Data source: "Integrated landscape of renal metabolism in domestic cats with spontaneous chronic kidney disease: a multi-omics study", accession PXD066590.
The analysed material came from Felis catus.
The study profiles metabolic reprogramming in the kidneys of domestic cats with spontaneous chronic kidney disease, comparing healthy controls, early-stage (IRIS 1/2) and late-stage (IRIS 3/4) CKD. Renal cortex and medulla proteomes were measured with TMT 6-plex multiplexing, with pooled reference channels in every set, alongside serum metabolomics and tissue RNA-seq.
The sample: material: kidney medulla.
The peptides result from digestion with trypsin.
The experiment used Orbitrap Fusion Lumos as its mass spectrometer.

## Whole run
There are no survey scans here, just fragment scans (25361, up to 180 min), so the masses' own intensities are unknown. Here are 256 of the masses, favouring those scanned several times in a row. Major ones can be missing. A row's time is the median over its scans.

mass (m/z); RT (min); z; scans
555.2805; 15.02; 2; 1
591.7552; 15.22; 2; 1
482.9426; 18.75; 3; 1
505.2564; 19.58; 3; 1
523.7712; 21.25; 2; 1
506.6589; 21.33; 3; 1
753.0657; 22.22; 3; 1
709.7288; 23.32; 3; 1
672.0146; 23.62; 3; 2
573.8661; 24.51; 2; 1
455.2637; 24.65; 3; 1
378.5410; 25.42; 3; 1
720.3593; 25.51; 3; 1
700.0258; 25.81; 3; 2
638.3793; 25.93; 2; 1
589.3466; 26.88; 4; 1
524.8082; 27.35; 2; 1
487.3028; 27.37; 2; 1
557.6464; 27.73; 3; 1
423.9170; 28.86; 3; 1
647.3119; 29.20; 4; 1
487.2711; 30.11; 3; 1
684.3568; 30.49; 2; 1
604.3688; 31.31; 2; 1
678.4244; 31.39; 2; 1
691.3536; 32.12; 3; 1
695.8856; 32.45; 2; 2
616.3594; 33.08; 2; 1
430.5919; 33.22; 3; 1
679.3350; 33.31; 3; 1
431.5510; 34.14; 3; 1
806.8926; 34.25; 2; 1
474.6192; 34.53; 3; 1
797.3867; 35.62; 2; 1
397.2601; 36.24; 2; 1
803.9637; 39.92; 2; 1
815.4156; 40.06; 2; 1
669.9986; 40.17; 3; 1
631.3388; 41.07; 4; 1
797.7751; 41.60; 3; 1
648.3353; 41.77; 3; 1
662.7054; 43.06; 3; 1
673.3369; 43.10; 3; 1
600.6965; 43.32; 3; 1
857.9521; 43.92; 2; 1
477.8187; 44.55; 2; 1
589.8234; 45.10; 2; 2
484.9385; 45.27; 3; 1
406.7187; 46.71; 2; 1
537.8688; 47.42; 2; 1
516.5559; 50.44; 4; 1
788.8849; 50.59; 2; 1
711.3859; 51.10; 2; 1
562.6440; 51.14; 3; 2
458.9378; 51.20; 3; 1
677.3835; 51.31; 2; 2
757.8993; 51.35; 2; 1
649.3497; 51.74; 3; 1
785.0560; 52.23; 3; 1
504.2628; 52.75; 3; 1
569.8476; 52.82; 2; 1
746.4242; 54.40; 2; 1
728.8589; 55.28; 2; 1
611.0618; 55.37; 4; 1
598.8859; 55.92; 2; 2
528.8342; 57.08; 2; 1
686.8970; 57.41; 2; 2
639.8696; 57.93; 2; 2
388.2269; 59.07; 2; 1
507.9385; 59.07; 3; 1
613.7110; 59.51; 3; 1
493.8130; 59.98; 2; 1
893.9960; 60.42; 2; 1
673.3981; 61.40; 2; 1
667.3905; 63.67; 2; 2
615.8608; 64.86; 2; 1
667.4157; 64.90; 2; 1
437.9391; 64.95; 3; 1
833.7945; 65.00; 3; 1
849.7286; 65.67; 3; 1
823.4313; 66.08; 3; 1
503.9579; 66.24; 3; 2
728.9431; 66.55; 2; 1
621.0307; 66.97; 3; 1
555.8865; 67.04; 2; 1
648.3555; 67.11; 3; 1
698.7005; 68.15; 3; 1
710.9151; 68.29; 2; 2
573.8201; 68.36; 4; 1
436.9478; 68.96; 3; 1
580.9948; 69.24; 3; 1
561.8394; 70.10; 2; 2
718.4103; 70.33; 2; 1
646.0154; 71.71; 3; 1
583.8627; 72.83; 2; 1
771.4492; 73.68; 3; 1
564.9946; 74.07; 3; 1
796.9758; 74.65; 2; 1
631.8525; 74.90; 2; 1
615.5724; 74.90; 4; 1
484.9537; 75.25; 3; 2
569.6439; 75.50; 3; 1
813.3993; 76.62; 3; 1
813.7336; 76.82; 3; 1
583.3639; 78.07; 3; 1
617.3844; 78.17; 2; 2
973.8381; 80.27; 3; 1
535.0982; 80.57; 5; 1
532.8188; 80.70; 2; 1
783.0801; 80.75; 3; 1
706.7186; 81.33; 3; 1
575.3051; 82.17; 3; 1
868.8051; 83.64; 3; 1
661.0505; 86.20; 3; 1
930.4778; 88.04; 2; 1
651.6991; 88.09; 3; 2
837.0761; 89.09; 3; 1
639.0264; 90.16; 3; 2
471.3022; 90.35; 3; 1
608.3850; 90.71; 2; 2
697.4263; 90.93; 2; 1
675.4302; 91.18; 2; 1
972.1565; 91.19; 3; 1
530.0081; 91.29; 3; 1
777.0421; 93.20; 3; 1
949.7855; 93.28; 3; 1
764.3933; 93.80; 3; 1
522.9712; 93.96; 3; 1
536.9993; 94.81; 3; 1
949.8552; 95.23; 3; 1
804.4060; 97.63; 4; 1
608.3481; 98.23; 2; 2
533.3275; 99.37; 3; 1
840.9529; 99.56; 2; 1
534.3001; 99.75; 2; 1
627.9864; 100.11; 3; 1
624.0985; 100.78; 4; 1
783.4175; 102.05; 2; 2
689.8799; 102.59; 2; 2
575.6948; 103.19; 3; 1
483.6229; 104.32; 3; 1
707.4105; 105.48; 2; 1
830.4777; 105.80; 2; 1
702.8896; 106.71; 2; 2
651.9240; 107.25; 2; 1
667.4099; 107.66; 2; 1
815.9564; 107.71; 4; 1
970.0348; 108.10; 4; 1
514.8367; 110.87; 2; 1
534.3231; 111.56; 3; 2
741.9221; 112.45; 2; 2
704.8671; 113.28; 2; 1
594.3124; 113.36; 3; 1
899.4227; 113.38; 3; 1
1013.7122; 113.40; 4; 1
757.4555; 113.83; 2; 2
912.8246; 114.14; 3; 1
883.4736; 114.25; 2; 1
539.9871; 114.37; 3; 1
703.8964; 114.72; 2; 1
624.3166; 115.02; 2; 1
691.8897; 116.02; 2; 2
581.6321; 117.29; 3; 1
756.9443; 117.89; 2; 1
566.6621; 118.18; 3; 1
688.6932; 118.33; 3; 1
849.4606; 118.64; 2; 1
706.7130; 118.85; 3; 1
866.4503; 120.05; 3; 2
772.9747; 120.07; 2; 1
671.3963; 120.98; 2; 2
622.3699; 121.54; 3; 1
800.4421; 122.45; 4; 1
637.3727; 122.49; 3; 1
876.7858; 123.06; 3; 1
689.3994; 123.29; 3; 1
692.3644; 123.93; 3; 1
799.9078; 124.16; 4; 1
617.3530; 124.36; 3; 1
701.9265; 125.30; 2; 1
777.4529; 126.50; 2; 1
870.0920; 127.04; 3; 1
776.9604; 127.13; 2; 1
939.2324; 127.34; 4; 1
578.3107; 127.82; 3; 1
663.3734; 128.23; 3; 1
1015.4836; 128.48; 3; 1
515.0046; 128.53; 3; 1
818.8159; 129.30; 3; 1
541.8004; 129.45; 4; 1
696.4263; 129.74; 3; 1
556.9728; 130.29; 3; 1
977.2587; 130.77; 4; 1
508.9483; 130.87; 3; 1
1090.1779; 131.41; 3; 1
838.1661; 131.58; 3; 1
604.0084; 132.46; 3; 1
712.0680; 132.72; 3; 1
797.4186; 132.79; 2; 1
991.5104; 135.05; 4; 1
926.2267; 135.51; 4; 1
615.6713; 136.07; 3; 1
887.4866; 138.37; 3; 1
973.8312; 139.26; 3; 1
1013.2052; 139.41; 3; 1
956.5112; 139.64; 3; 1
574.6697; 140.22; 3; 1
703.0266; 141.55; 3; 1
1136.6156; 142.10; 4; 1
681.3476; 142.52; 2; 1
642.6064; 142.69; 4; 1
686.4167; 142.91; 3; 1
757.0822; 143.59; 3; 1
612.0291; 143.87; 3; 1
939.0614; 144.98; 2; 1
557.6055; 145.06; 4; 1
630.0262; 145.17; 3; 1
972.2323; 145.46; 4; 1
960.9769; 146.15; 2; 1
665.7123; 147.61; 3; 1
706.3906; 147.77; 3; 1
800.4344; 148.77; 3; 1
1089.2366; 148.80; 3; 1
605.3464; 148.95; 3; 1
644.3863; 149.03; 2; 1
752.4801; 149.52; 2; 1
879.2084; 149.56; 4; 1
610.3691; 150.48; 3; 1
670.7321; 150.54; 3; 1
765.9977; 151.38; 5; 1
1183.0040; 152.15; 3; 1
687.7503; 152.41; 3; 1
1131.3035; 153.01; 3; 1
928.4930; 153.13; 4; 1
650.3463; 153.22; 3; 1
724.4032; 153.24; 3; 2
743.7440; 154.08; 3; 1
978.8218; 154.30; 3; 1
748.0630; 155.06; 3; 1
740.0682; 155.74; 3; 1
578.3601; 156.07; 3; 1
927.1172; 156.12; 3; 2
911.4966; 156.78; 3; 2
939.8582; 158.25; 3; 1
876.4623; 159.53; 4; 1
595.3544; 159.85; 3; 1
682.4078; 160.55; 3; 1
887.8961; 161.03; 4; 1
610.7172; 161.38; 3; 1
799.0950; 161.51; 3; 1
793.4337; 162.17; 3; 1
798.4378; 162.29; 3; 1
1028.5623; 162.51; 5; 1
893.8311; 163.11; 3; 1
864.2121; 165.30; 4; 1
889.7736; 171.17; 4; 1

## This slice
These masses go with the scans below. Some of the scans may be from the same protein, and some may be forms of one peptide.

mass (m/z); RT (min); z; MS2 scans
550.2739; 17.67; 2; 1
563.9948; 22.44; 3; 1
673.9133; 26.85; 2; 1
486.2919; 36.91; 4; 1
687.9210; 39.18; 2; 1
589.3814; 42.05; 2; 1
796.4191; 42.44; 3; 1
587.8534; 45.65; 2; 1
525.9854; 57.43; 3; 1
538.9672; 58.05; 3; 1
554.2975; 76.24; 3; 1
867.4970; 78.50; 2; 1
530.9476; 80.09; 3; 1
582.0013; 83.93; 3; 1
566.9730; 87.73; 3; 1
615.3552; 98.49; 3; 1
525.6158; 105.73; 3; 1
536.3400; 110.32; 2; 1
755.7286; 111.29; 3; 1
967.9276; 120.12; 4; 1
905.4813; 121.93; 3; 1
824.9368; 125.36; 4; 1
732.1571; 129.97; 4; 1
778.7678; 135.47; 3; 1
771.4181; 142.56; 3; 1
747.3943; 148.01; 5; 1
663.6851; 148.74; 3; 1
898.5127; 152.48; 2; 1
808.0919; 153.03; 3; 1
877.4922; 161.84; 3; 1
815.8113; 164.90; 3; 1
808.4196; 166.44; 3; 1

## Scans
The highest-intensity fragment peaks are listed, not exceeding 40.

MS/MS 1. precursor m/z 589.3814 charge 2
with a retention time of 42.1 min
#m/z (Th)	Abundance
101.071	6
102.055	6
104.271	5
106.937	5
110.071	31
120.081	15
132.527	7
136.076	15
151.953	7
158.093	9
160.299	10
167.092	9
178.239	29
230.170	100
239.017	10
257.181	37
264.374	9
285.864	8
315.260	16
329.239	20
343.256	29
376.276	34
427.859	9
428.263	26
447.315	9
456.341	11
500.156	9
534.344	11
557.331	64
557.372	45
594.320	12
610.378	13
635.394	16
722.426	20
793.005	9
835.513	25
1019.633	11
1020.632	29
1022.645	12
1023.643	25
Peaks accounted for: 376.276: y1 +K[TMT6plex], 447.315: y2 +A, 534.344: y3 +S, 635.394: y4 +T, 722.426: y5 +S, 835.513: y6 +L, 343.256: b1 +[TMT6plex]-L, 456.341: b2 +L, 315.260: a1, 230.170: intact tag
Matches:
1) [TMT6plex]-LLSTSAK[TMT6plex] (99%)

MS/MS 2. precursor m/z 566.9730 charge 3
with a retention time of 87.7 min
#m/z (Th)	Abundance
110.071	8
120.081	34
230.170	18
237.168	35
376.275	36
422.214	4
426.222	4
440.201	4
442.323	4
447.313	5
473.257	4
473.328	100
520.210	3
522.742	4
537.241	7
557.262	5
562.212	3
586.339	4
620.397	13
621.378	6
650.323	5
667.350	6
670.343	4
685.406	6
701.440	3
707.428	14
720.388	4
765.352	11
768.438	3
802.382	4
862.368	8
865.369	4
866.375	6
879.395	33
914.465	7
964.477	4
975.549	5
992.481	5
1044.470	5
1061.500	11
Peaks accounted for: 376.275: y1 +K[TMT6plex], 473.328: y2 +P, 237.168: y2++, 620.397: y3 +F, 707.428: y4 +S, 422.214: b4, 537.241: b5 +D, 650.323: b6 +L, 765.352: b7 +D, 879.395: b8 +N, 440.201: b8++, 992.481: b9 +I, 520.210: b5-NH3, 862.368: b8-NH3, 1061.500: b10-H2O, 964.477: a9, 110.071: imm. H, 120.081: imm. F, 230.170: intact tag
Matches:
1) NGIHDLDNISFPK[TMT6plex] (99%)

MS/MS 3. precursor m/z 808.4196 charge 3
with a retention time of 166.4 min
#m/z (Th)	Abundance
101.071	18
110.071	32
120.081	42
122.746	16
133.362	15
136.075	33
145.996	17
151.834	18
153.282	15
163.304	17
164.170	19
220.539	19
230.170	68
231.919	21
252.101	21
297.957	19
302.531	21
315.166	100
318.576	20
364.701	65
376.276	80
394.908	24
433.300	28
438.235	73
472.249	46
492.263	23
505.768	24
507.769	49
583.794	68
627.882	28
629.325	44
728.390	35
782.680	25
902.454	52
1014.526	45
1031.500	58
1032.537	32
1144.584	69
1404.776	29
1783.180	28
Peaks accounted for: 902.454: y8, 1031.500: y9 +E, 1144.584: y10 +L, 492.263: b2 +[TMT6plex]-N[Deamidated]F, 629.325: b3 +H, 315.166: b3++, 728.390: b4 +V, 364.701: b4++, 438.235: b5++ +F, 583.794: b7++ +YQ, 101.071: imm. Q, 110.071: imm. H, 120.081: imm. F, 136.075: imm. Y, 230.170: intact tag
Matches:
1) [TMT6plex]-N[Deamidated]FHVFYQLLEGGEEELLR (85%)

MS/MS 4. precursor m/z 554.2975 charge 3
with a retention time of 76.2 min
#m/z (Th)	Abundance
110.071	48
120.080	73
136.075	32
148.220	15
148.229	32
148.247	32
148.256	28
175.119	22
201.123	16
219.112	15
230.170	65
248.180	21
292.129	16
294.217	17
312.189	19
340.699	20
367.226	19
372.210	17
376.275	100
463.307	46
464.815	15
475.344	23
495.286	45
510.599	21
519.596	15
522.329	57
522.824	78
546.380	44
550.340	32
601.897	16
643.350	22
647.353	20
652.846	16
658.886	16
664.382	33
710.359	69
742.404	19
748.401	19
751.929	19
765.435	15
Peaks accounted for: none made
Matches: unidentified

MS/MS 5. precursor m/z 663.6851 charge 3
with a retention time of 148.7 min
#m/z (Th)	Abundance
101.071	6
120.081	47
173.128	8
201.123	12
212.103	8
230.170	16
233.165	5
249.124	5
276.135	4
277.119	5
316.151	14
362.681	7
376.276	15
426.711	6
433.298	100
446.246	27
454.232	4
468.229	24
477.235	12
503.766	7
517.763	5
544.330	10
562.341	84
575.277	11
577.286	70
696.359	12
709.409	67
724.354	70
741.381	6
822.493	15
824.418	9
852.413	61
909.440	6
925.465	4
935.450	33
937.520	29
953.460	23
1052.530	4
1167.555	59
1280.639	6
Peaks accounted for: 376.276: y1 +K[TMT6plex], 433.298: y2 +G, 562.341: y3 +E, 709.409: y4 +F, 822.493: y5 +L, 937.520: y6 +D, 446.246: b2 +[TMT6plex]-TD, 577.286: b3 +M, 724.354: b4 +F, 852.413: b5 +Q, 953.460: b6 +T, 1052.530: b7 +V, 1167.555: b8 +D, 1280.639: b9 +L, 544.330: y3-H2O, 935.450: b6-H2O, 696.359: a4, 824.418: a5, 925.465: a6, 173.128: internal-TV-CO, 201.123: internal-TV, 249.124: internal-FE-CO, 276.135: internal-FQ, 277.119: internal-FE, 316.151: internal-TVD, 101.071: imm. Q, 120.081: imm. F, 230.170: intact tag
Matches:
1) [TMT6plex]-TDMFQTVDLFEGK[TMT6plex] (99%)

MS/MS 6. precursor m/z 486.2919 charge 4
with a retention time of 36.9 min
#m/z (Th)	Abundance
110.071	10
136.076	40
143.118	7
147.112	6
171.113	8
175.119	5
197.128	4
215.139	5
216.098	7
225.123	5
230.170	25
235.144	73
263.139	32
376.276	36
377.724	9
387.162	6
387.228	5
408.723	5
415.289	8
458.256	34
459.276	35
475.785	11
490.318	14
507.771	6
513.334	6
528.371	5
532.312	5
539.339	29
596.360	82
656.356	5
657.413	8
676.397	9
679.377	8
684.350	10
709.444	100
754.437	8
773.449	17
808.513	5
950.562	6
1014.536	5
Peaks accounted for: 376.276: y1 +K[TMT6plex], 513.334: y2 +H, 754.437: y5 +GPS, 377.724: y5++, 950.562: y7 +PV, 475.785: y7++, 596.360: y9++ +QL, 459.276: b2 +[TMT6plex]-TQ, 110.071: imm. H, 230.170: intact tag
Matches:
1) [TMT6plex]-TQPPPQLPVGPSHK[TMT6plex] picked at isotope +1 (40%)

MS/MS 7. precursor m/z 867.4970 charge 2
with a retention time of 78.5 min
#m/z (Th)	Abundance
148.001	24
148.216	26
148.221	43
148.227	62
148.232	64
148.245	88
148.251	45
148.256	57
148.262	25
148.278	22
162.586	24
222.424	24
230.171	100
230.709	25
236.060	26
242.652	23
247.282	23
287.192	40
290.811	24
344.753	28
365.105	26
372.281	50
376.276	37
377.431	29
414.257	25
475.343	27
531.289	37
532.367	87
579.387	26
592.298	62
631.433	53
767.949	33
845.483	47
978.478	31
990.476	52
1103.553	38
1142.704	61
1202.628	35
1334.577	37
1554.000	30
Peaks accounted for: 376.276: y1 +K[TMT6plex], 475.343: y2 +V, 532.367: y3 +G, 631.433: y4 +V, 1142.704: y9, 592.298: b3 +[TMT6plex]-TTC[Carbamidomethyl], 990.476: b7, 1103.553: b8 +L, 1202.628: b9 +V, 414.257: b2-H2O, 230.171: intact tag
Matches:
1) [TMT6plex]-TTC[Carbamidomethyl]PAETLVGVK[TMT6plex] (99%)

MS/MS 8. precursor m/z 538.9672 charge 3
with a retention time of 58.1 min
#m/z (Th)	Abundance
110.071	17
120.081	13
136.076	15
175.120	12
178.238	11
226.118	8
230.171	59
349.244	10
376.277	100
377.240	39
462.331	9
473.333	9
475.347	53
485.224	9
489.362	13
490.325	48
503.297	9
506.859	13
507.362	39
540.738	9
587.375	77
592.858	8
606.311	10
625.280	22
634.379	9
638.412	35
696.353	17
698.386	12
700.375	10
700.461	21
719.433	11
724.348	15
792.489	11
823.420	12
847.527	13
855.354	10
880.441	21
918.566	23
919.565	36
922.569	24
Peaks accounted for: 376.277: y1 +K[TMT6plex], 475.347: y2 +V, 638.412: y3 +Y, 792.489: y5 +GP, 592.858: y9++, 625.280: b6, 724.348: b7 +V, 823.420: b8 +V, 880.441: b9 +G, 696.353: a7, 110.071: imm. H, 136.076: imm. Y, 230.171: intact tag
Matches:
1) IDAMHGVVGPYVK[TMT6plex] (99%)

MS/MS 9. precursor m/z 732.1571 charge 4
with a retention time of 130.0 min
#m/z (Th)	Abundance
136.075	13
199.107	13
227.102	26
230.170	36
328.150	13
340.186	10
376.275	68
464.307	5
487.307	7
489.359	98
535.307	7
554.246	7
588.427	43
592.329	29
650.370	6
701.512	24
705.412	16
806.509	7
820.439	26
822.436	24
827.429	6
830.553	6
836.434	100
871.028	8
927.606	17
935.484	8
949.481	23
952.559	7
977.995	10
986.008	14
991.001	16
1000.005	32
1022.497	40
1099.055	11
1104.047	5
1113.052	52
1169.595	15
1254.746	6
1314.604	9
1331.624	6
Peaks accounted for: 376.275: y1 +K[TMT6plex], 489.359: y2 +L, 588.427: y3 +V, 701.512: y4 +L, 830.553: y5 +E, 927.606: y6 +P, 464.307: y6++, 1254.746: y9 +PET, 806.509: y10++ +K[TMT6plex], 871.028: y11++ +E, 952.559: y12++ +Y, 535.307: b3 +[TMT6plex]-GFT, 592.329: b4 +G, 705.412: b5 +I, 820.439: b6 +D, 1022.497: b8 +SD, 1314.604: b10 +YE, 836.434: b11++ +K[TMT6plex], 949.481: b13++ +PE, 1000.005: b14++ +T, 1113.052: b16++ +PE, 1169.595: b17++ +L, 827.429: b11-H2O++, 991.001: b14-H2O++, 1104.047: b16-H2O++, 199.107: internal-TP, 227.102: internal-PE, 328.150: internal-PET, 340.186: internal-PEL, 487.307: internal-EK[TMT6plex], 554.246: internal-PETPE, 650.370: internal-YEK[TMT6plex], 136.075: imm. Y, 230.170: intact tag
Matches:
1) [TMT6plex]-GFTGIDSDYEK[TMT6plex]PETPELVLK[TMT6plex] (99%)

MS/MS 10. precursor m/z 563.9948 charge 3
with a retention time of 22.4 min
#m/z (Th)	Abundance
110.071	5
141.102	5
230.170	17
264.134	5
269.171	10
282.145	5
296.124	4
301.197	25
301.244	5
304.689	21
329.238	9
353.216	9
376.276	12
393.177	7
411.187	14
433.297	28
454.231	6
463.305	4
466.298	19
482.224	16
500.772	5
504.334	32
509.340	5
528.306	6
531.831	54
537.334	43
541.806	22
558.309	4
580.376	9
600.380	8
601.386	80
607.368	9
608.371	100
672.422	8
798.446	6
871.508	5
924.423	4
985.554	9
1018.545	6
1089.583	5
Peaks accounted for: 376.276: y1 +K[TMT6plex], 433.297: y2 +G, 504.334: y3 +A, 601.386: y4 +P, 301.197: y4++, 672.422: y5 +A, 985.554: y8 +PSE, 541.806: y9++ +P, 329.238: b1 +[TMT6plex]-V, 466.298: b2 +H, 537.334: b3 +A, 269.171: b3++, 608.371: b4 +A, 304.689: b4++, 353.216: b5++ +P, 1018.545: b8 +PSE, 1089.583: b9 +A, 500.772: b8-H2O++, 301.244: a1, 509.340: a3, 580.376: a4, 264.134: internal-PPS-H2O, 282.145: internal-PPS, 411.187: internal-PPSE, 482.224: internal-PPSEA, 110.071: imm. H, 230.170: intact tag
Matches:
1) [TMT6plex]-VHAAPPSEAPAGK[TMT6plex] (99%)

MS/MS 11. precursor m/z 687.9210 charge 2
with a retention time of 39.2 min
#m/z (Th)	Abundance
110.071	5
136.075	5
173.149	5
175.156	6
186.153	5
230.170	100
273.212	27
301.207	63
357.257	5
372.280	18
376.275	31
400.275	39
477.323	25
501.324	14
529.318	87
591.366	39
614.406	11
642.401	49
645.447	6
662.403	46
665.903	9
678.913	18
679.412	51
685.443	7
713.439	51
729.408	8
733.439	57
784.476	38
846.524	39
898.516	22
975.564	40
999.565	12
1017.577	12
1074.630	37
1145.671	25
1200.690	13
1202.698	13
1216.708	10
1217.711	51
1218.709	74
Peaks accounted for: 376.275: y1 +K[TMT6plex], 477.323: y2 +T, 591.366: y3 +N, 662.403: y4 +A, 733.439: y5 +A, 846.524: y6 +L, 975.564: y7 +E, 1074.630: y8 +V, 301.207: b1 +[TMT6plex]-A, 400.275: b2 +V, 529.318: b3 +E, 642.401: b4 +L, 713.439: b5 +A, 784.476: b6 +A, 898.516: b7 +N, 999.565: b8 +T, 273.212: a1, 372.280: a2, 501.324: a3, 614.406: a4, 685.443: a5, 678.913: precursor-H2O++, 679.412: precursor-NH3++, 230.170: intact tag
Matches:
1) [TMT6plex]-AVELAANTK[TMT6plex] (99%)

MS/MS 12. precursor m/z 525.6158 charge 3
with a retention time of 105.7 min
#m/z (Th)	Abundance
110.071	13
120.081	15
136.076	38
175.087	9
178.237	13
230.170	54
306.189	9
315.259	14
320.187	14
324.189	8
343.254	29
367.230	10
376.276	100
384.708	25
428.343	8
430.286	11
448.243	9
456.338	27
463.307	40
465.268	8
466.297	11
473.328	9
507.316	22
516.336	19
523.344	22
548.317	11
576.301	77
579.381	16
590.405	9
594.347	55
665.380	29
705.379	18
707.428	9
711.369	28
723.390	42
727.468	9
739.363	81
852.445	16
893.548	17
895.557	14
Peaks accounted for: 376.276: y1 +K[TMT6plex], 507.316: y2 +M, 594.347: y3 +S, 723.390: y4 +E, 448.243: b2 +[TMT6plex]-MS, 576.301: b3 +Q, 739.363: b4 +Y, 852.445: b5 +L, 705.379: y4-H2O, 711.369: a4, 136.076: imm. Y, 230.170: intact tag
Matches:
1) [TMT6plex]-MSQYLESMK[TMT6plex] (99%)

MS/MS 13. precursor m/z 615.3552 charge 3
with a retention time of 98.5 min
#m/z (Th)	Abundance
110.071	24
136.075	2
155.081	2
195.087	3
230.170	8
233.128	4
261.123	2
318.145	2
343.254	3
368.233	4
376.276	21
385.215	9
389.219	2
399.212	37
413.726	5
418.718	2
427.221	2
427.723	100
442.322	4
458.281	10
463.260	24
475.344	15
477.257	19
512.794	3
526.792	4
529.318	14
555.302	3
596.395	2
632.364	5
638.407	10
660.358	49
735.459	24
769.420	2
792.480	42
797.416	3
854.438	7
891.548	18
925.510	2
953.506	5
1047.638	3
Relative to scan 8, this peptide measures about 229.16 Da heavier. Shared peaks include that scan's y1, y2, y3 and y5. Shifted by that mass: that scan's b6 to 854.438, b7 to 953.506.
Peaks accounted for: 376.276: y1 +K[TMT6plex], 475.344: y2 +V, 638.407: y3 +Y, 735.459: y4 +P, 368.233: y4++, 792.480: y5 +G, 891.548: y6 +V, 1047.638: y8 +GV, 343.254: b1 +[TMT6plex]-I, 458.281: b2 +D, 529.318: b3 +A, 660.358: b4 +M, 797.416: b5 +H, 399.212: b5++, 854.438: b6 +G, 427.723: b6++, 953.506: b7 +V, 477.257: b7++, 526.792: b8++ +V, 555.302: b9++ +G, 418.718: b6-H2O++, 632.364: a4, 769.420: a5, 925.510: a7, 155.081: internal-GP, 195.087: internal-HG, 233.128: internal-PY-CO, 261.123: internal-PY, 318.145: internal-GPY, 110.071: imm. H, 136.075: imm. Y, 230.170: intact tag
Matches:
1) [TMT6plex]-IDAMHGVVGPYVK[TMT6plex] (99%)

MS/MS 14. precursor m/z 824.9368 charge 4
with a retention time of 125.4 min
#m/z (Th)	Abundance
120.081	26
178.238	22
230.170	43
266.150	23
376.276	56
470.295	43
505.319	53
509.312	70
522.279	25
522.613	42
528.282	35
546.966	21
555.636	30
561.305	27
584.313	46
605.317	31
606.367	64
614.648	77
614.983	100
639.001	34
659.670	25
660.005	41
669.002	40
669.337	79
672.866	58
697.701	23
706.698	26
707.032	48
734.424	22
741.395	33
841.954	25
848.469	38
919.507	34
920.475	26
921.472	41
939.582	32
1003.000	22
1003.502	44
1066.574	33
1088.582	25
Peaks accounted for: 376.276: y1 +K[TMT6plex], 505.319: y2 +E, 606.367: y3 +T, 734.424: y4 +Q, 848.469: y5 +N, 919.507: y6 +A, 1066.574: y7 +F, 509.312: b5++, 672.866: b8++ +PDD, 741.395: b9++ +H, 528.282: b10+++ +T, 561.305: b11+++ +V, 921.472: b12++ +C[Carbamidomethyl], 614.648: b12+++, 1003.000: b13++ +Y, 669.002: b13+++, 706.698: b14+++ +L, 120.081: imm. F, 230.170: intact tag, 614.983: b12+++ M+1, 669.337: b13+++ M+1, 707.032: b14+++ M+1, 1003.502: b13++ M+1
Matches:
1) [TMT6plex]-AIMK[TMT6plex]DPDDHTVC[Carbamidomethyl]YLLFANQTEK[TMT6plex] (99%)

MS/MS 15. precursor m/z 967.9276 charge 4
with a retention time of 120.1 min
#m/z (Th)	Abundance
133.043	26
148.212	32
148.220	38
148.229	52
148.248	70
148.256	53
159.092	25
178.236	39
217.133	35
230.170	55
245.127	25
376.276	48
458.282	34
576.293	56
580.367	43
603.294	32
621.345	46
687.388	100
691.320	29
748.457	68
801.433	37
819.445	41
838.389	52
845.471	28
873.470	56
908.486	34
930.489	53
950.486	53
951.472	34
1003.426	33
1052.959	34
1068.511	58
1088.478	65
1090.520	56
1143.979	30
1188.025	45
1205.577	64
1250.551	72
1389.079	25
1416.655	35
Peaks accounted for: 376.276: y1 +K[TMT6plex], 580.367: y3 +GF, 748.457: y5 +PA, 908.486: y6 +C[Carbamidomethyl], 1068.511: y7 +C[Carbamidomethyl], 1205.577: y8 +H, 603.294: y8++, 1003.426: y14++, 1052.959: y15++ +V, 1088.478: y16++ +A, 1188.025: y18++ +AQ, 687.388: b5, 873.470: b6 +W, 930.489: b7 +G, 1090.520: b8 +C[Carbamidomethyl], 1250.551: b9 +C[Carbamidomethyl], 1143.979: y17-NH3++, 845.471: a6, 217.133: internal-PF-CO, 245.127: internal-PF, 133.043: imm. C(cam), 159.092: imm. W, 230.170: intact tag
Matches:
1) [TMT6plex]-LQ[Deamidated]SGAWGC[Carbamidomethyl]C[Carbamidomethyl]PFAQAVC[Carbamidomethyl]C[Carbamidomethyl]EDHVHC[Carbamidomethyl]C[Carbamidomethyl]PAGFK[TMT6plex] (90%)

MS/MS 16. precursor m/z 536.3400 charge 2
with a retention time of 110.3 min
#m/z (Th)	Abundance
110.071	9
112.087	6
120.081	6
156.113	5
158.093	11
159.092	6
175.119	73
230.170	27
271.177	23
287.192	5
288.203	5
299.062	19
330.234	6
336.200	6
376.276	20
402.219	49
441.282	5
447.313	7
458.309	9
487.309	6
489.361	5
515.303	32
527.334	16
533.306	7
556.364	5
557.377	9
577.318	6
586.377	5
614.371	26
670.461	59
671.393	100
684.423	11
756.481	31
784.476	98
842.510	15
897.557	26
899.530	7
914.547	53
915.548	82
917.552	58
Peaks accounted for: 175.119: y1 +R, 288.203: y2 +L, 458.309: y4 +GL, 557.377: y5 +V, 670.461: y6 +L, 287.192: b1 +[TMT6plex]-G, 402.219: b2 +D, 515.303: b3 +L, 614.371: b4 +V, 671.393: b5 +G, 784.476: b6 +L, 897.557: b7 +L, 158.093: y1-NH3, 271.177: y2-NH3, 441.282: y4-NH3, 487.309: a3, 586.377: a4, 756.481: a6, 527.334: precursor-H2O++, 112.087: imm. R-NH3, 230.170: intact tag
Matches:
1) [TMT6plex]-GDLVGLLR (99%)

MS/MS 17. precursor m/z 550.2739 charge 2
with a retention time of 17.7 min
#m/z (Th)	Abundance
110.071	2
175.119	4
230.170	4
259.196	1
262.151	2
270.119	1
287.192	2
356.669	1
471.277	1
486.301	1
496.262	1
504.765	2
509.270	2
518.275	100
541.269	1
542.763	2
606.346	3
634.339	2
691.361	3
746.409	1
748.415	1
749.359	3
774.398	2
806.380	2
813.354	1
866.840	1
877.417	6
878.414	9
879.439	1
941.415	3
Peaks accounted for: 175.119: y1 +R, 262.151: y2 +S, 813.354: y7, 287.192: b1 +[TMT6plex]-G, 471.277: b3 +PS, 634.339: b4 +Y, 691.361: b5 +G, 749.359: y7-CH4SO, 774.398: b6-CH4SO, 259.196: a1, 606.346: a4, 518.275: precursor-CH4SO++, 541.269: precursor-H2O++, 230.170: intact tag
Matches:
1) [TMT6plex]-GPSYGM[Oxidation]SR (90%)

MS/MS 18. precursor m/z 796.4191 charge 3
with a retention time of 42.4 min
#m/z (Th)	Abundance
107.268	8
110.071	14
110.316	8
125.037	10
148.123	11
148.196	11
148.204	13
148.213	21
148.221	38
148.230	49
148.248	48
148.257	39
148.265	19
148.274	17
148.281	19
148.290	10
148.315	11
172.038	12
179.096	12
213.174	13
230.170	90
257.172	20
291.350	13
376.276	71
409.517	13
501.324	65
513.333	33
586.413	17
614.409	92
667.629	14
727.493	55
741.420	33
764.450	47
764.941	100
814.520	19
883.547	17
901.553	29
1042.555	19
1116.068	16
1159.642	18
Peaks accounted for: 376.276: y1 +K[TMT6plex], 513.333: y2 +H, 257.172: y2++, 741.420: y4 +NN, 1042.555: y7 +TEA, 501.324: b3 +[TMT6plex]-GTI, 614.409: b4 +L, 727.493: b5 +I, 814.520: b6 +S, 901.553: b7 +S, 1159.642: b9 +EE, 883.547: b7-H2O, 586.413: a4, 110.071: imm. H, 230.170: intact tag
Matches:
1) [TMT6plex]-GTILISSEEGETEANNHK[TMT6plex] (99%)

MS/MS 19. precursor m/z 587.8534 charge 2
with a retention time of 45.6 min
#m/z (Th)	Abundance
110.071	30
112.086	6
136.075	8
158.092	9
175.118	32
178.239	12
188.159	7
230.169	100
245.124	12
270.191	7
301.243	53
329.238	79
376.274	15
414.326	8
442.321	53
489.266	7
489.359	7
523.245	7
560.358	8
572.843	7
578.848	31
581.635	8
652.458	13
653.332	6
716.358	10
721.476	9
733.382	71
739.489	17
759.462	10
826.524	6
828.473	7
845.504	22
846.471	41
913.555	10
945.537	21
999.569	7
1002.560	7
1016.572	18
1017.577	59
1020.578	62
Peaks accounted for: 175.118: y1 +R, 523.245: y5, 733.382: y7 +PL, 846.471: y8 +L, 329.238: b1 +[TMT6plex]-V, 442.321: b2 +L, 652.458: b4 +PL, 739.489: b5 +S, 826.524: b6 +S, 913.555: b7 +S, 158.092: y1-NH3, 245.124: y2-NH3, 716.358: y7-NH3, 721.476: b5-H2O, 301.243: a1, 414.326: a2, 578.848: precursor-H2O++, 112.086: imm. R-NH3, 230.169: intact tag
Matches:
1) [TMT6plex]-VLPLSSSSR (99%)

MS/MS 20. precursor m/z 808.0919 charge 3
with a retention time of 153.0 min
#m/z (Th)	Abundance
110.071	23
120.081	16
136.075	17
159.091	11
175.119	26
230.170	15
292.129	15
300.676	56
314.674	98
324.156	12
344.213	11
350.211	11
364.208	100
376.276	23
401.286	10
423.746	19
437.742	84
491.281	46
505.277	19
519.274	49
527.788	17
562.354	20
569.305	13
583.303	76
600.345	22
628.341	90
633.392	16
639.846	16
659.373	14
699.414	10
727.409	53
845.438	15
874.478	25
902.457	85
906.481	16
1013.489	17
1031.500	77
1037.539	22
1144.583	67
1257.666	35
Compared with scan 3, this peptide measures about 0.98 Da lighter. The peaks in common include that scan's y8, y9 and y10. Shifted by that mass, divided by the ion's charge: that scan's b2 to 491.281, b3 to 628.341, b3++ to 314.674, b4 to 727.409, b4++ to 364.208.
Peaks accounted for: 175.119: y1 +R, 401.286: y3 +LL, 659.373: y5 +EE, 845.438: y7 +GE, 902.457: y8 +G, 1031.500: y9 +E, 1144.583: y10 +L, 1257.666: y11 +L, 344.213: b1 +[TMT6plex]-N, 491.281: b2 +F, 628.341: b3 +H, 314.674: b3++, 727.409: b4 +V, 364.208: b4++, 874.478: b5 +F, 437.742: b5++, 1037.539: b6 +Y, 519.274: b6++, 583.303: b7++ +Q, 639.846: b8++ +L, 1013.489: y9-H2O, 600.345: a3, 699.414: a4, 292.129: internal-YQ, 110.071: imm. H, 120.081: imm. F, 136.075: imm. Y, 230.170: intact tag
Matches:
1) [TMT6plex]-NFHVFYQLLEGGEEELLR (99%)

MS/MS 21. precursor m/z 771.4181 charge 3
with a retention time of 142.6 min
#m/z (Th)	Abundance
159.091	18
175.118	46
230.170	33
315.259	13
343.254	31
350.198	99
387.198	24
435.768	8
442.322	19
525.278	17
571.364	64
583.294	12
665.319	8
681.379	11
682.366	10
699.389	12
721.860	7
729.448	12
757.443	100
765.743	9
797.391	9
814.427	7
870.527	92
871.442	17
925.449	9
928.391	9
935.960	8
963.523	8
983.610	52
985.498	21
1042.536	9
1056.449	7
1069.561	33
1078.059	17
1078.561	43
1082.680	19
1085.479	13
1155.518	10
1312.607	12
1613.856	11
Peaks accounted for: 175.118: y1 +R, 387.198: y3 +PD, 699.389: y6 +VGR, 350.198: y6++, 665.319: y12++, 721.860: y13++ +I, 871.442: y15++ +WI, 935.960: y16++ +E, 985.498: y17++ +V, 343.254: b1 +[TMT6plex]-L, 442.322: b2 +V, 571.364: b3 +E, 757.443: b4 +W, 870.527: b5 +I, 983.610: b6 +I, 1082.680: b7 +V, 1613.856: b12, 963.523: b15++ +VGR, 1069.561: b17++ +PD, 583.294: y5-NH3, 681.379: y6-H2O, 682.366: y6-NH3, 797.391: y7-NH3, 925.449: y9-NH3, 1085.479: y10-NH3, 1312.607: y12-NH3, 315.259: a1, 729.448: a4, 765.743: precursor-NH3+++, 159.091: imm. W, 230.170: intact tag
Matches:
1) [TMT6plex]-LVEWIIVQC[Carbamidomethyl]GADVGRPDR (99%)

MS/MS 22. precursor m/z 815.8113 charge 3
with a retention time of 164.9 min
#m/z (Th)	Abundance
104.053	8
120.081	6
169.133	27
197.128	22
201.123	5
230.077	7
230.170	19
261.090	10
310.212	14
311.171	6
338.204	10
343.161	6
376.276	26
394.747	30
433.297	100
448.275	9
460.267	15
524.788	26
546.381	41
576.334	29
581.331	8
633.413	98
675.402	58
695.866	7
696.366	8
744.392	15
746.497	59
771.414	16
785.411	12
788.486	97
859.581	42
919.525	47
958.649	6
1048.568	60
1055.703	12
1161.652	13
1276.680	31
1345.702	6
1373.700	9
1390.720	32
Peaks accounted for: 376.276: y1 +K[TMT6plex], 433.297: y2 +G, 546.381: y3 +L, 633.413: y4 +S, 746.497: y5 +I, 859.581: y6 +L, 958.649: y7 +V, 1055.703: y8 +P, 448.275: b2 +[TMT6plex]-AF, 576.334: b3 +Q, 675.402: b4 +V, 788.486: b5 +L, 919.525: b6 +M, 1048.568: b7 +E, 1161.652: b8 +L, 1276.680: b9 +D, 1390.720: b10 +N, 1373.700: b10-NH3, 169.133: internal-PV-CO, 197.128: internal-PV, 201.123: internal-IS, 230.077: internal-DN, 261.090: internal-ME, 310.212: internal-PVL, 311.171: internal-NPV, 343.161: internal-LDN, 104.053: imm. M, 120.081: imm. F, 230.170: intact tag
Matches:
1) [TMT6plex]-AFQVLMELDNPVLISLGK[TMT6plex] (99%)

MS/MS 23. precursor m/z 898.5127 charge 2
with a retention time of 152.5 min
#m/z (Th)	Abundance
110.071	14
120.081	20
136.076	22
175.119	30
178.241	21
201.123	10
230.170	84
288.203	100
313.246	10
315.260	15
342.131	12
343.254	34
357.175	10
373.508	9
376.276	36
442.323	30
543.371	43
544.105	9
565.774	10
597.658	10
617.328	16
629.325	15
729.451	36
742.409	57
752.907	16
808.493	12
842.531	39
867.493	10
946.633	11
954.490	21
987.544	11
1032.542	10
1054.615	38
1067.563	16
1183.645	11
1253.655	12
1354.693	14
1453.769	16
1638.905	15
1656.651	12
Peaks accounted for: 175.119: y1 +R, 288.203: y2 +I, 629.325: y5 +PED, 742.409: y6 +I, 954.490: y8 +PD, 1253.655: y10 +WL, 1354.693: y11 +T, 1453.769: y12 +V, 343.254: b1 +[TMT6plex]-L, 442.323: b2 +V, 543.371: b3 +T, 729.451: b4 +W, 842.531: b5 +L, 1054.615: b7 +PD, 315.260: a1, 201.123: internal-VT, 342.131: internal-PED, 230.170: intact tag
Matches:
1) [TMT6plex]-LVTWLPDIPEDIR (99%)

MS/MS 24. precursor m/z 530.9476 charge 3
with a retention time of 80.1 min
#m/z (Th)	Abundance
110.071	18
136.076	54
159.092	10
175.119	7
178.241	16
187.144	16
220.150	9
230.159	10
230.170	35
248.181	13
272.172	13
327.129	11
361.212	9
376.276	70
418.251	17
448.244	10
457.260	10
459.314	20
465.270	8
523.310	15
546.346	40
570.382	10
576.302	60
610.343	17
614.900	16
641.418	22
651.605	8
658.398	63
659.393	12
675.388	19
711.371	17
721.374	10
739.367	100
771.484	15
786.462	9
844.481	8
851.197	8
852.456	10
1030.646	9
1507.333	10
Relative to scan 12, this peptide measures about 16.00 Da heavier. The peaks in common include scan 12's b2, b3, b4, b5 and y1. Shifted by that mass: scan 12's y2 to 523.310, y3 to 610.343.
Peaks accounted for: 376.276: y1 +K[TMT6plex], 523.310: y2 +M[Oxidation], 610.343: y3 +S, 361.212: b1 +[TMT6plex]-M, 448.244: b2 +S, 576.302: b3 +Q, 739.367: b4 +Y, 852.456: b5 +L, 459.314: y2-CH4SO, 546.346: y3-CH4SO, 675.388: y4-CH4SO, 721.374: y4-H2O, 711.371: a4, 136.076: imm. Y, 230.170: intact tag
Matches:
1) [TMT6plex]-MSQYLESM[Oxidation]K[TMT6plex] (99%)

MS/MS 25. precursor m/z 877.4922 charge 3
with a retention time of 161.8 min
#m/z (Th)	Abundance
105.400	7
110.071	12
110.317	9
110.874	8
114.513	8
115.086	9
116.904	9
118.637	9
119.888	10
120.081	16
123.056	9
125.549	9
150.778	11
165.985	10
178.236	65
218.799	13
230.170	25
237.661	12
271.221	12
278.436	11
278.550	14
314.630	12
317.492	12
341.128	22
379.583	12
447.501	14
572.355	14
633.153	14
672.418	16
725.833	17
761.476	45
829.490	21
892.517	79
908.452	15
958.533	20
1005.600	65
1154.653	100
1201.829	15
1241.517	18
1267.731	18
Peaks accounted for: 572.355: y5, 829.490: y8 +SAV, 958.533: y9 +E, 1154.653: y11 +PV, 1267.731: y12 +L, 761.476: b5, 892.517: b6 +M, 1005.600: b7 +L, 120.081: imm. F, 230.170: intact tag
Matches:
1) [TMT6plex]-ILSFAMLPC[Carbamidomethyl]TLPVESAVAVVQR (90%)

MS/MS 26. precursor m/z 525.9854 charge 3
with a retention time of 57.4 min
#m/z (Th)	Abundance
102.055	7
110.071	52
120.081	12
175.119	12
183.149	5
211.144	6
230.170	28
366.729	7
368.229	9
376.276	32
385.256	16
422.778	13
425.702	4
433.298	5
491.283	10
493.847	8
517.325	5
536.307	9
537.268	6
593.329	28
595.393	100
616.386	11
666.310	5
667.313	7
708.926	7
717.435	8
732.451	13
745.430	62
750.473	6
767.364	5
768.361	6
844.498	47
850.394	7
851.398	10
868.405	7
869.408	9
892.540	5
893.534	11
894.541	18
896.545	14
Peaks accounted for: 175.119: y1 +R, 385.256: y3 +PL, 595.393: y5 +PI, 732.451: y6 +H, 366.729: y6++, 616.386: b4, 745.430: b5 +E, 844.498: b6 +V, 491.283: b7++ +H, 368.229: y3-NH3, 717.435: a5, 183.149: internal-PI-CO, 211.144: internal-PI, 102.055: imm. E, 110.071: imm. H, 230.170: intact tag
Matches:
1) [TMT6plex]-TITAEVHPIPLR (99%)

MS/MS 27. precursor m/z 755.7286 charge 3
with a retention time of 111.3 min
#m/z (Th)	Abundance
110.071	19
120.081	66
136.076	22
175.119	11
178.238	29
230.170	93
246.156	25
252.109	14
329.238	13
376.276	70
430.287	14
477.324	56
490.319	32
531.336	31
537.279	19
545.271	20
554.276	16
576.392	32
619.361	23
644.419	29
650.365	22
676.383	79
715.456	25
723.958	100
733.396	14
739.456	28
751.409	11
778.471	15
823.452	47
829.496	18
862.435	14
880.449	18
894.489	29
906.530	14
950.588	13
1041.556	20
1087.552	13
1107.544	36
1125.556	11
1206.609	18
Peaks accounted for: 376.276: y1 +K[TMT6plex], 490.319: y2 +N, 619.361: y3 +E, 676.383: y4 +G, 823.452: y5 +F, 894.489: y6 +A, 1041.556: y7 +F, 252.109: b2 +NH, 537.279: b5 +TLA, 650.365: b6 +L, 751.409: b7 +T, 880.449: b8 +E, 1125.556: b11 +TGS, 733.396: b7-H2O, 862.435: b8-H2O, 1107.544: b11-H2O, 554.276: b11-H2O++, 1206.609: b12-H2O, 110.071: imm. H, 120.081: imm. F, 230.170: intact tag
Matches:
1) NHTLALTETGSVFAFGENK[TMT6plex] (99%)

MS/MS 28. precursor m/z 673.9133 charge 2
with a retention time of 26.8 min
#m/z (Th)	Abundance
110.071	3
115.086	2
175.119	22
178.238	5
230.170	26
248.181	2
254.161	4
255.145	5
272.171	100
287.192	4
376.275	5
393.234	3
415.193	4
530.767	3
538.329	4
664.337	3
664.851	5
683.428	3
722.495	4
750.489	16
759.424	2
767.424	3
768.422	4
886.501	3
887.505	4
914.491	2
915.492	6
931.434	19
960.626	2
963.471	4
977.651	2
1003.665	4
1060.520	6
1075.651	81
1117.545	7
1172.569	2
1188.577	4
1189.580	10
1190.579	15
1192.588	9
Peaks accounted for: 175.119: y1 +R, 272.171: y2 +P, 393.234: b1 +[TMT6plex]-Y, 750.489: b2 +K[TMT6plex], 960.626: b4 +PL, 1075.651: b5 +D, 538.329: b5++, 254.161: y2-H2O, 255.145: y2-NH3, 722.495: a2, 683.428: internal-K[TMT6plex]PLD, 230.170: intact tag
Matches:
1) [TMT6plex]-YK[TMT6plex]PLDPR (98%)

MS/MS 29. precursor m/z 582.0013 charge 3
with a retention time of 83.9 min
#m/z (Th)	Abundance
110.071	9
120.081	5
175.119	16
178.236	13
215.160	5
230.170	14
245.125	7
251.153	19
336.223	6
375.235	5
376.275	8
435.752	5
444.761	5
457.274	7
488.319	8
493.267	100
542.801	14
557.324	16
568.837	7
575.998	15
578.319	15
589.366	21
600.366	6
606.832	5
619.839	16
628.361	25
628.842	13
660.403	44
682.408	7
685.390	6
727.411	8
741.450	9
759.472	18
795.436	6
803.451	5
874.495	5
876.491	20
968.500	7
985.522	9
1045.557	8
Peaks accounted for: 175.119: y1 +R, 375.235: y3 +LS, 488.319: y4 +I, 589.366: y5 +T, 660.403: y6 +A, 759.472: y7 +V, 874.495: y8 +D, 1045.557: y10 +GN, 251.153: b2++ +[TMT6plex]-RD, 600.366: b3 +V, 435.752: b6++ +VGN, 985.522: b7 +D, 493.267: b7++, 542.801: b8++ +V, 578.319: b9++ +A, 628.842: b10++ +T, 685.390: b11++ +I, 245.125: y2-NH3, 682.408: b4-NH3, 968.500: b7-NH3, 619.839: b10-H2O++, 575.998: precursor-H2O+++, 230.170: intact tag
Matches:
1) [TMT6plex]-RDVVGNDVATILSR (99%)

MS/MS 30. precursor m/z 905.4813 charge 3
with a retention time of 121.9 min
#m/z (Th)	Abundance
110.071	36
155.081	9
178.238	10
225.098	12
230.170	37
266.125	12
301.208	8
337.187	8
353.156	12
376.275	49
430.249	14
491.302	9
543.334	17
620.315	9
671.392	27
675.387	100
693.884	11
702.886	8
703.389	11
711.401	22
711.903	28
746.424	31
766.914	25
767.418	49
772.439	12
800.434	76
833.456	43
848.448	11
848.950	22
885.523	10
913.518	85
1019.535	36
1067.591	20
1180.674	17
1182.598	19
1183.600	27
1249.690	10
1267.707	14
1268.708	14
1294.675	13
Peaks accounted for: 376.275: y1 +K[TMT6plex], 491.302: y2 +D, 675.387: y4 +PS, 746.424: y5 +A, 833.456: y6 +S, 1019.535: y7 +W, 1182.598: y8 +Y, 301.208: b1 +[TMT6plex]-A, 430.249: b2 +E, 543.334: b3 +L, 671.392: b4 +Q, 800.434: b5 +E, 913.518: b6 +L, 1067.591: b8 +PG, 1180.674: b9 +L, 1267.707: b10 +S, 702.886: b11++ +H, 766.914: b12++ +Q, 848.448: b13++ +Y, 1249.690: b10-H2O, 693.884: b11-H2O++, 772.439: a5, 885.523: a6, 155.081: internal-PG, 225.098: internal-SH, 266.125: internal-HQ, 353.156: internal-SHQ, 620.315: internal-PGLSHQ, 110.071: imm. H, 230.170: intact tag, 703.389: b11++ M+1, 1183.600: y8 M+1, 1268.708: b10 M+1
Matches:
1) [TMT6plex]-AELQELPGLSHQYWSAPSDK[TMT6plex] (99%)

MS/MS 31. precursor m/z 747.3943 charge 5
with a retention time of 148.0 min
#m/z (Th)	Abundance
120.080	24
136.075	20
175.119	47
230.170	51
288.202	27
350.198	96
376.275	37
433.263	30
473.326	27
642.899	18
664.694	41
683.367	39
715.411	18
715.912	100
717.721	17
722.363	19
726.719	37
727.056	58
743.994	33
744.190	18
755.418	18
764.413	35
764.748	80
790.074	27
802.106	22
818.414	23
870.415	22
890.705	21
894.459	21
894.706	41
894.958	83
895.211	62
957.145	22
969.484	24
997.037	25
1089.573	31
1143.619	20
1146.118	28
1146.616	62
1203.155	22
Peaks accounted for: 175.119: y1 +R, 350.198: y6++, 790.074: y20+++, 433.263: b3++ +[TMT6plex]-K[TMT6plex]YD, 683.367: b7++, 664.694: b12+++, 1089.573: b13++ +W, 726.719: b13+++, 1146.118: b14++ +I, 764.413: b14+++, 802.106: b15+++ +I, 743.994: precursor-NH3^5, 136.075: imm. Y, 230.170: intact tag, 727.056: b13+++ M+1, 744.190: precursor-NH3^5 M+1, 764.748: b14+++ M+1, 1146.616: b14++ M+1
Matches:
1) [TMT6plex]-K[TMT6plex]YDEELEERLVEWIIVQC[Carbamidomethyl]GADVGRPDR (90%)

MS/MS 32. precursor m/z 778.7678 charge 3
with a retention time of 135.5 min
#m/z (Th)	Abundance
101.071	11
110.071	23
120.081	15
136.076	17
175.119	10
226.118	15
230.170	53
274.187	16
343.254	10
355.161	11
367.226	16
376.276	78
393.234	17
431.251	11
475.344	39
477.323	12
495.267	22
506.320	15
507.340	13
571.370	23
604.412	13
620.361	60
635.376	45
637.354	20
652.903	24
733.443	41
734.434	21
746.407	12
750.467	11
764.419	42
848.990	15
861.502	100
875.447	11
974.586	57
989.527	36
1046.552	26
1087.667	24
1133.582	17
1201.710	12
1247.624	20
Peaks accounted for: 376.276: y1 +K[TMT6plex], 475.344: y2 +V, 635.376: y3 +C[Carbamidomethyl], 764.419: y4 +E, 989.527: y6 +PQ, 495.267: y6++, 1046.552: y7 +G, 1133.582: y8 +S, 1247.624: y9 +N, 393.234: b1 +[TMT6plex]-Y, 506.320: b2 +I, 620.361: b3 +N, 733.443: b4 +L, 861.502: b5 +Q, 974.586: b6 +L, 1087.667: b7 +L, 1201.710: b8 +N, 746.407: y4-H2O, 875.447: y5-NH3, 226.118: internal-PQ, 355.161: internal-PQE, 101.071: imm. Q, 136.076: imm. Y, 230.170: intact tag
Matches:
1) [TMT6plex]-YINLQLLNSGPQEC[Carbamidomethyl]VK[TMT6plex] (99%)

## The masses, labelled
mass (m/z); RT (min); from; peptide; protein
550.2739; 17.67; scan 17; [TMT6plex]-GPSYGM[Oxidation]SR; TAGLN
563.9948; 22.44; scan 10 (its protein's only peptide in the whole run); [TMT6plex]-VHAAPPSEAPAGK[TMT6plex]; PHPT1 (rests on one peptide)
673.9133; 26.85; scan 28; [TMT6plex]-YK[TMT6plex]PLDPR; TKT
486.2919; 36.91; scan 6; [TMT6plex]-TQPPPQLPVGPSHK[TMT6plex] picked at isotope +1 (only a guess); NADH dehydrogenase [ubiquinone] 1 alpha subcomplex subunit 7 (A0ABI8ASG2), if the peptide is right
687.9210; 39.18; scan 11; [TMT6plex]-AVELAANTK[TMT6plex]; TKT
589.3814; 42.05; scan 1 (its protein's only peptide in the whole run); [TMT6plex]-LLSTSAK[TMT6plex]; UBE2E1 (rests on one peptide)
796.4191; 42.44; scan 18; [TMT6plex]-GTILISSEEGETEANNHK[TMT6plex]; UBA2
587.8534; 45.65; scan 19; [TMT6plex]-VLPLSSSSR; SUSD2
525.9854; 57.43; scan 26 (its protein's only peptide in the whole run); [TMT6plex]-TITAEVHPIPLR; USH1C (rests on one peptide)
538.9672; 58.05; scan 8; IDAMHGVVGPYVK[TMT6plex]; PGM1
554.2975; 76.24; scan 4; not assigned; -
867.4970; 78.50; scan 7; [TMT6plex]-TTC[Carbamidomethyl]PAETLVGVK[TMT6plex]; AKAP12
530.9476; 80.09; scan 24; [TMT6plex]-MSQYLESM[Oxidation]K[TMT6plex]; CYB5R3
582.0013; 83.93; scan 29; [TMT6plex]-RDVVGNDVATILSR; WASF2
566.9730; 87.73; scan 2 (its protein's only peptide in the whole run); NGIHDLDNISFPK[TMT6plex]; PSMB2 (rests on one peptide)
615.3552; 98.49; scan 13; [TMT6plex]-IDAMHGVVGPYVK[TMT6plex]; PGM1
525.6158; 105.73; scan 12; [TMT6plex]-MSQYLESMK[TMT6plex]; CYB5R3
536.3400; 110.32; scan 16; [TMT6plex]-GDLVGLLR; LHPP
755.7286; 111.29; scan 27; NHTLALTETGSVFAFGENK[TMT6plex]; RCC2
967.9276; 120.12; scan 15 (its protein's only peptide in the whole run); [TMT6plex]-LQ[Deamidated]SGAWGC[Carbamidomethyl]C[Carbamidomethyl]PFAQAVC[Carbamidomethyl]C[Carbamidomethyl]EDHVHC[Carbamidomethyl]C[Carbamidomethyl]PAGFK[TMT6plex]; GRN (rests on one peptide)
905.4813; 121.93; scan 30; [TMT6plex]-AELQELPGLSHQYWSAPSDK[TMT6plex]; APEX1
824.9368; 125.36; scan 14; [TMT6plex]-AIMK[TMT6plex]DPDDHTVC[Carbamidomethyl]YLLFANQTEK[TMT6plex]; CYB5R3
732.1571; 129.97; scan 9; [TMT6plex]-GFTGIDSDYEK[TMT6plex]PETPELVLK[TMT6plex]; PAPSS2
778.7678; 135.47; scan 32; [TMT6plex]-YINLQLLNSGPQEC[Carbamidomethyl]VK[TMT6plex]; IARS1
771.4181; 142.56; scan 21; [TMT6plex]-LVEWIIVQC[Carbamidomethyl]GADVGRPDR; TAGLN
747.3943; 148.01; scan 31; [TMT6plex]-K[TMT6plex]YDEELEERLVEWIIVQC[Carbamidomethyl]GADVGRPDR; TAGLN
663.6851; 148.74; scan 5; [TMT6plex]-TDMFQTVDLFEGK[TMT6plex]; TAGLN
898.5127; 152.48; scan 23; [TMT6plex]-LVTWLPDIPEDIR; MMP23B
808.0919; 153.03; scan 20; [TMT6plex]-NFHVFYQLLEGGEEELLR; MYO1C
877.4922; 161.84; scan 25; [TMT6plex]-ILSFAMLPC[Carbamidomethyl]TLPVESAVAVVQR; MMP23B
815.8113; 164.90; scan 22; [TMT6plex]-AFQVLMELDNPVLISLGK[TMT6plex]; LHPP
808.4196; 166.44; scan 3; [TMT6plex]-N[Deamidated]FHVFYQLLEGGEEELLR; MYO1C

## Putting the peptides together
- Scans 5, 17, 21 and 31: 4 peptides of Transgelin (TAGLN, A0ABI8ADB1). These scans cover residues 34-41, 50-76 and 138-150 of its 230 residues.
- Scans 11 and 28: 2 peptides of Transketolase (TKT, A0ABI7YVR3). These scans cover residues 58-64 and 520-528 of its 686 residues.
- Scans 12, 14 and 24: 2 peptides of NADH-cytochrome b5 reductase (CYB5R3, A0A1W7GKK0). These scans cover residues 104-112 and 170-191 of its 278 residues.
- Scans 16 and 22: 2 peptides of Phospholysine phosphohistidine inorganic pyrophosphate phosphatase (LHPP, A0ABI7WQA4). These scans cover residues 62-69 and 138-155 of its 342 residues.
- Scans 23 and 25: 2 peptides of PNPLA domain-containing protein (MMP23B, A0ABI7YDC0). These scans cover residues 488-522 of its 596 residues.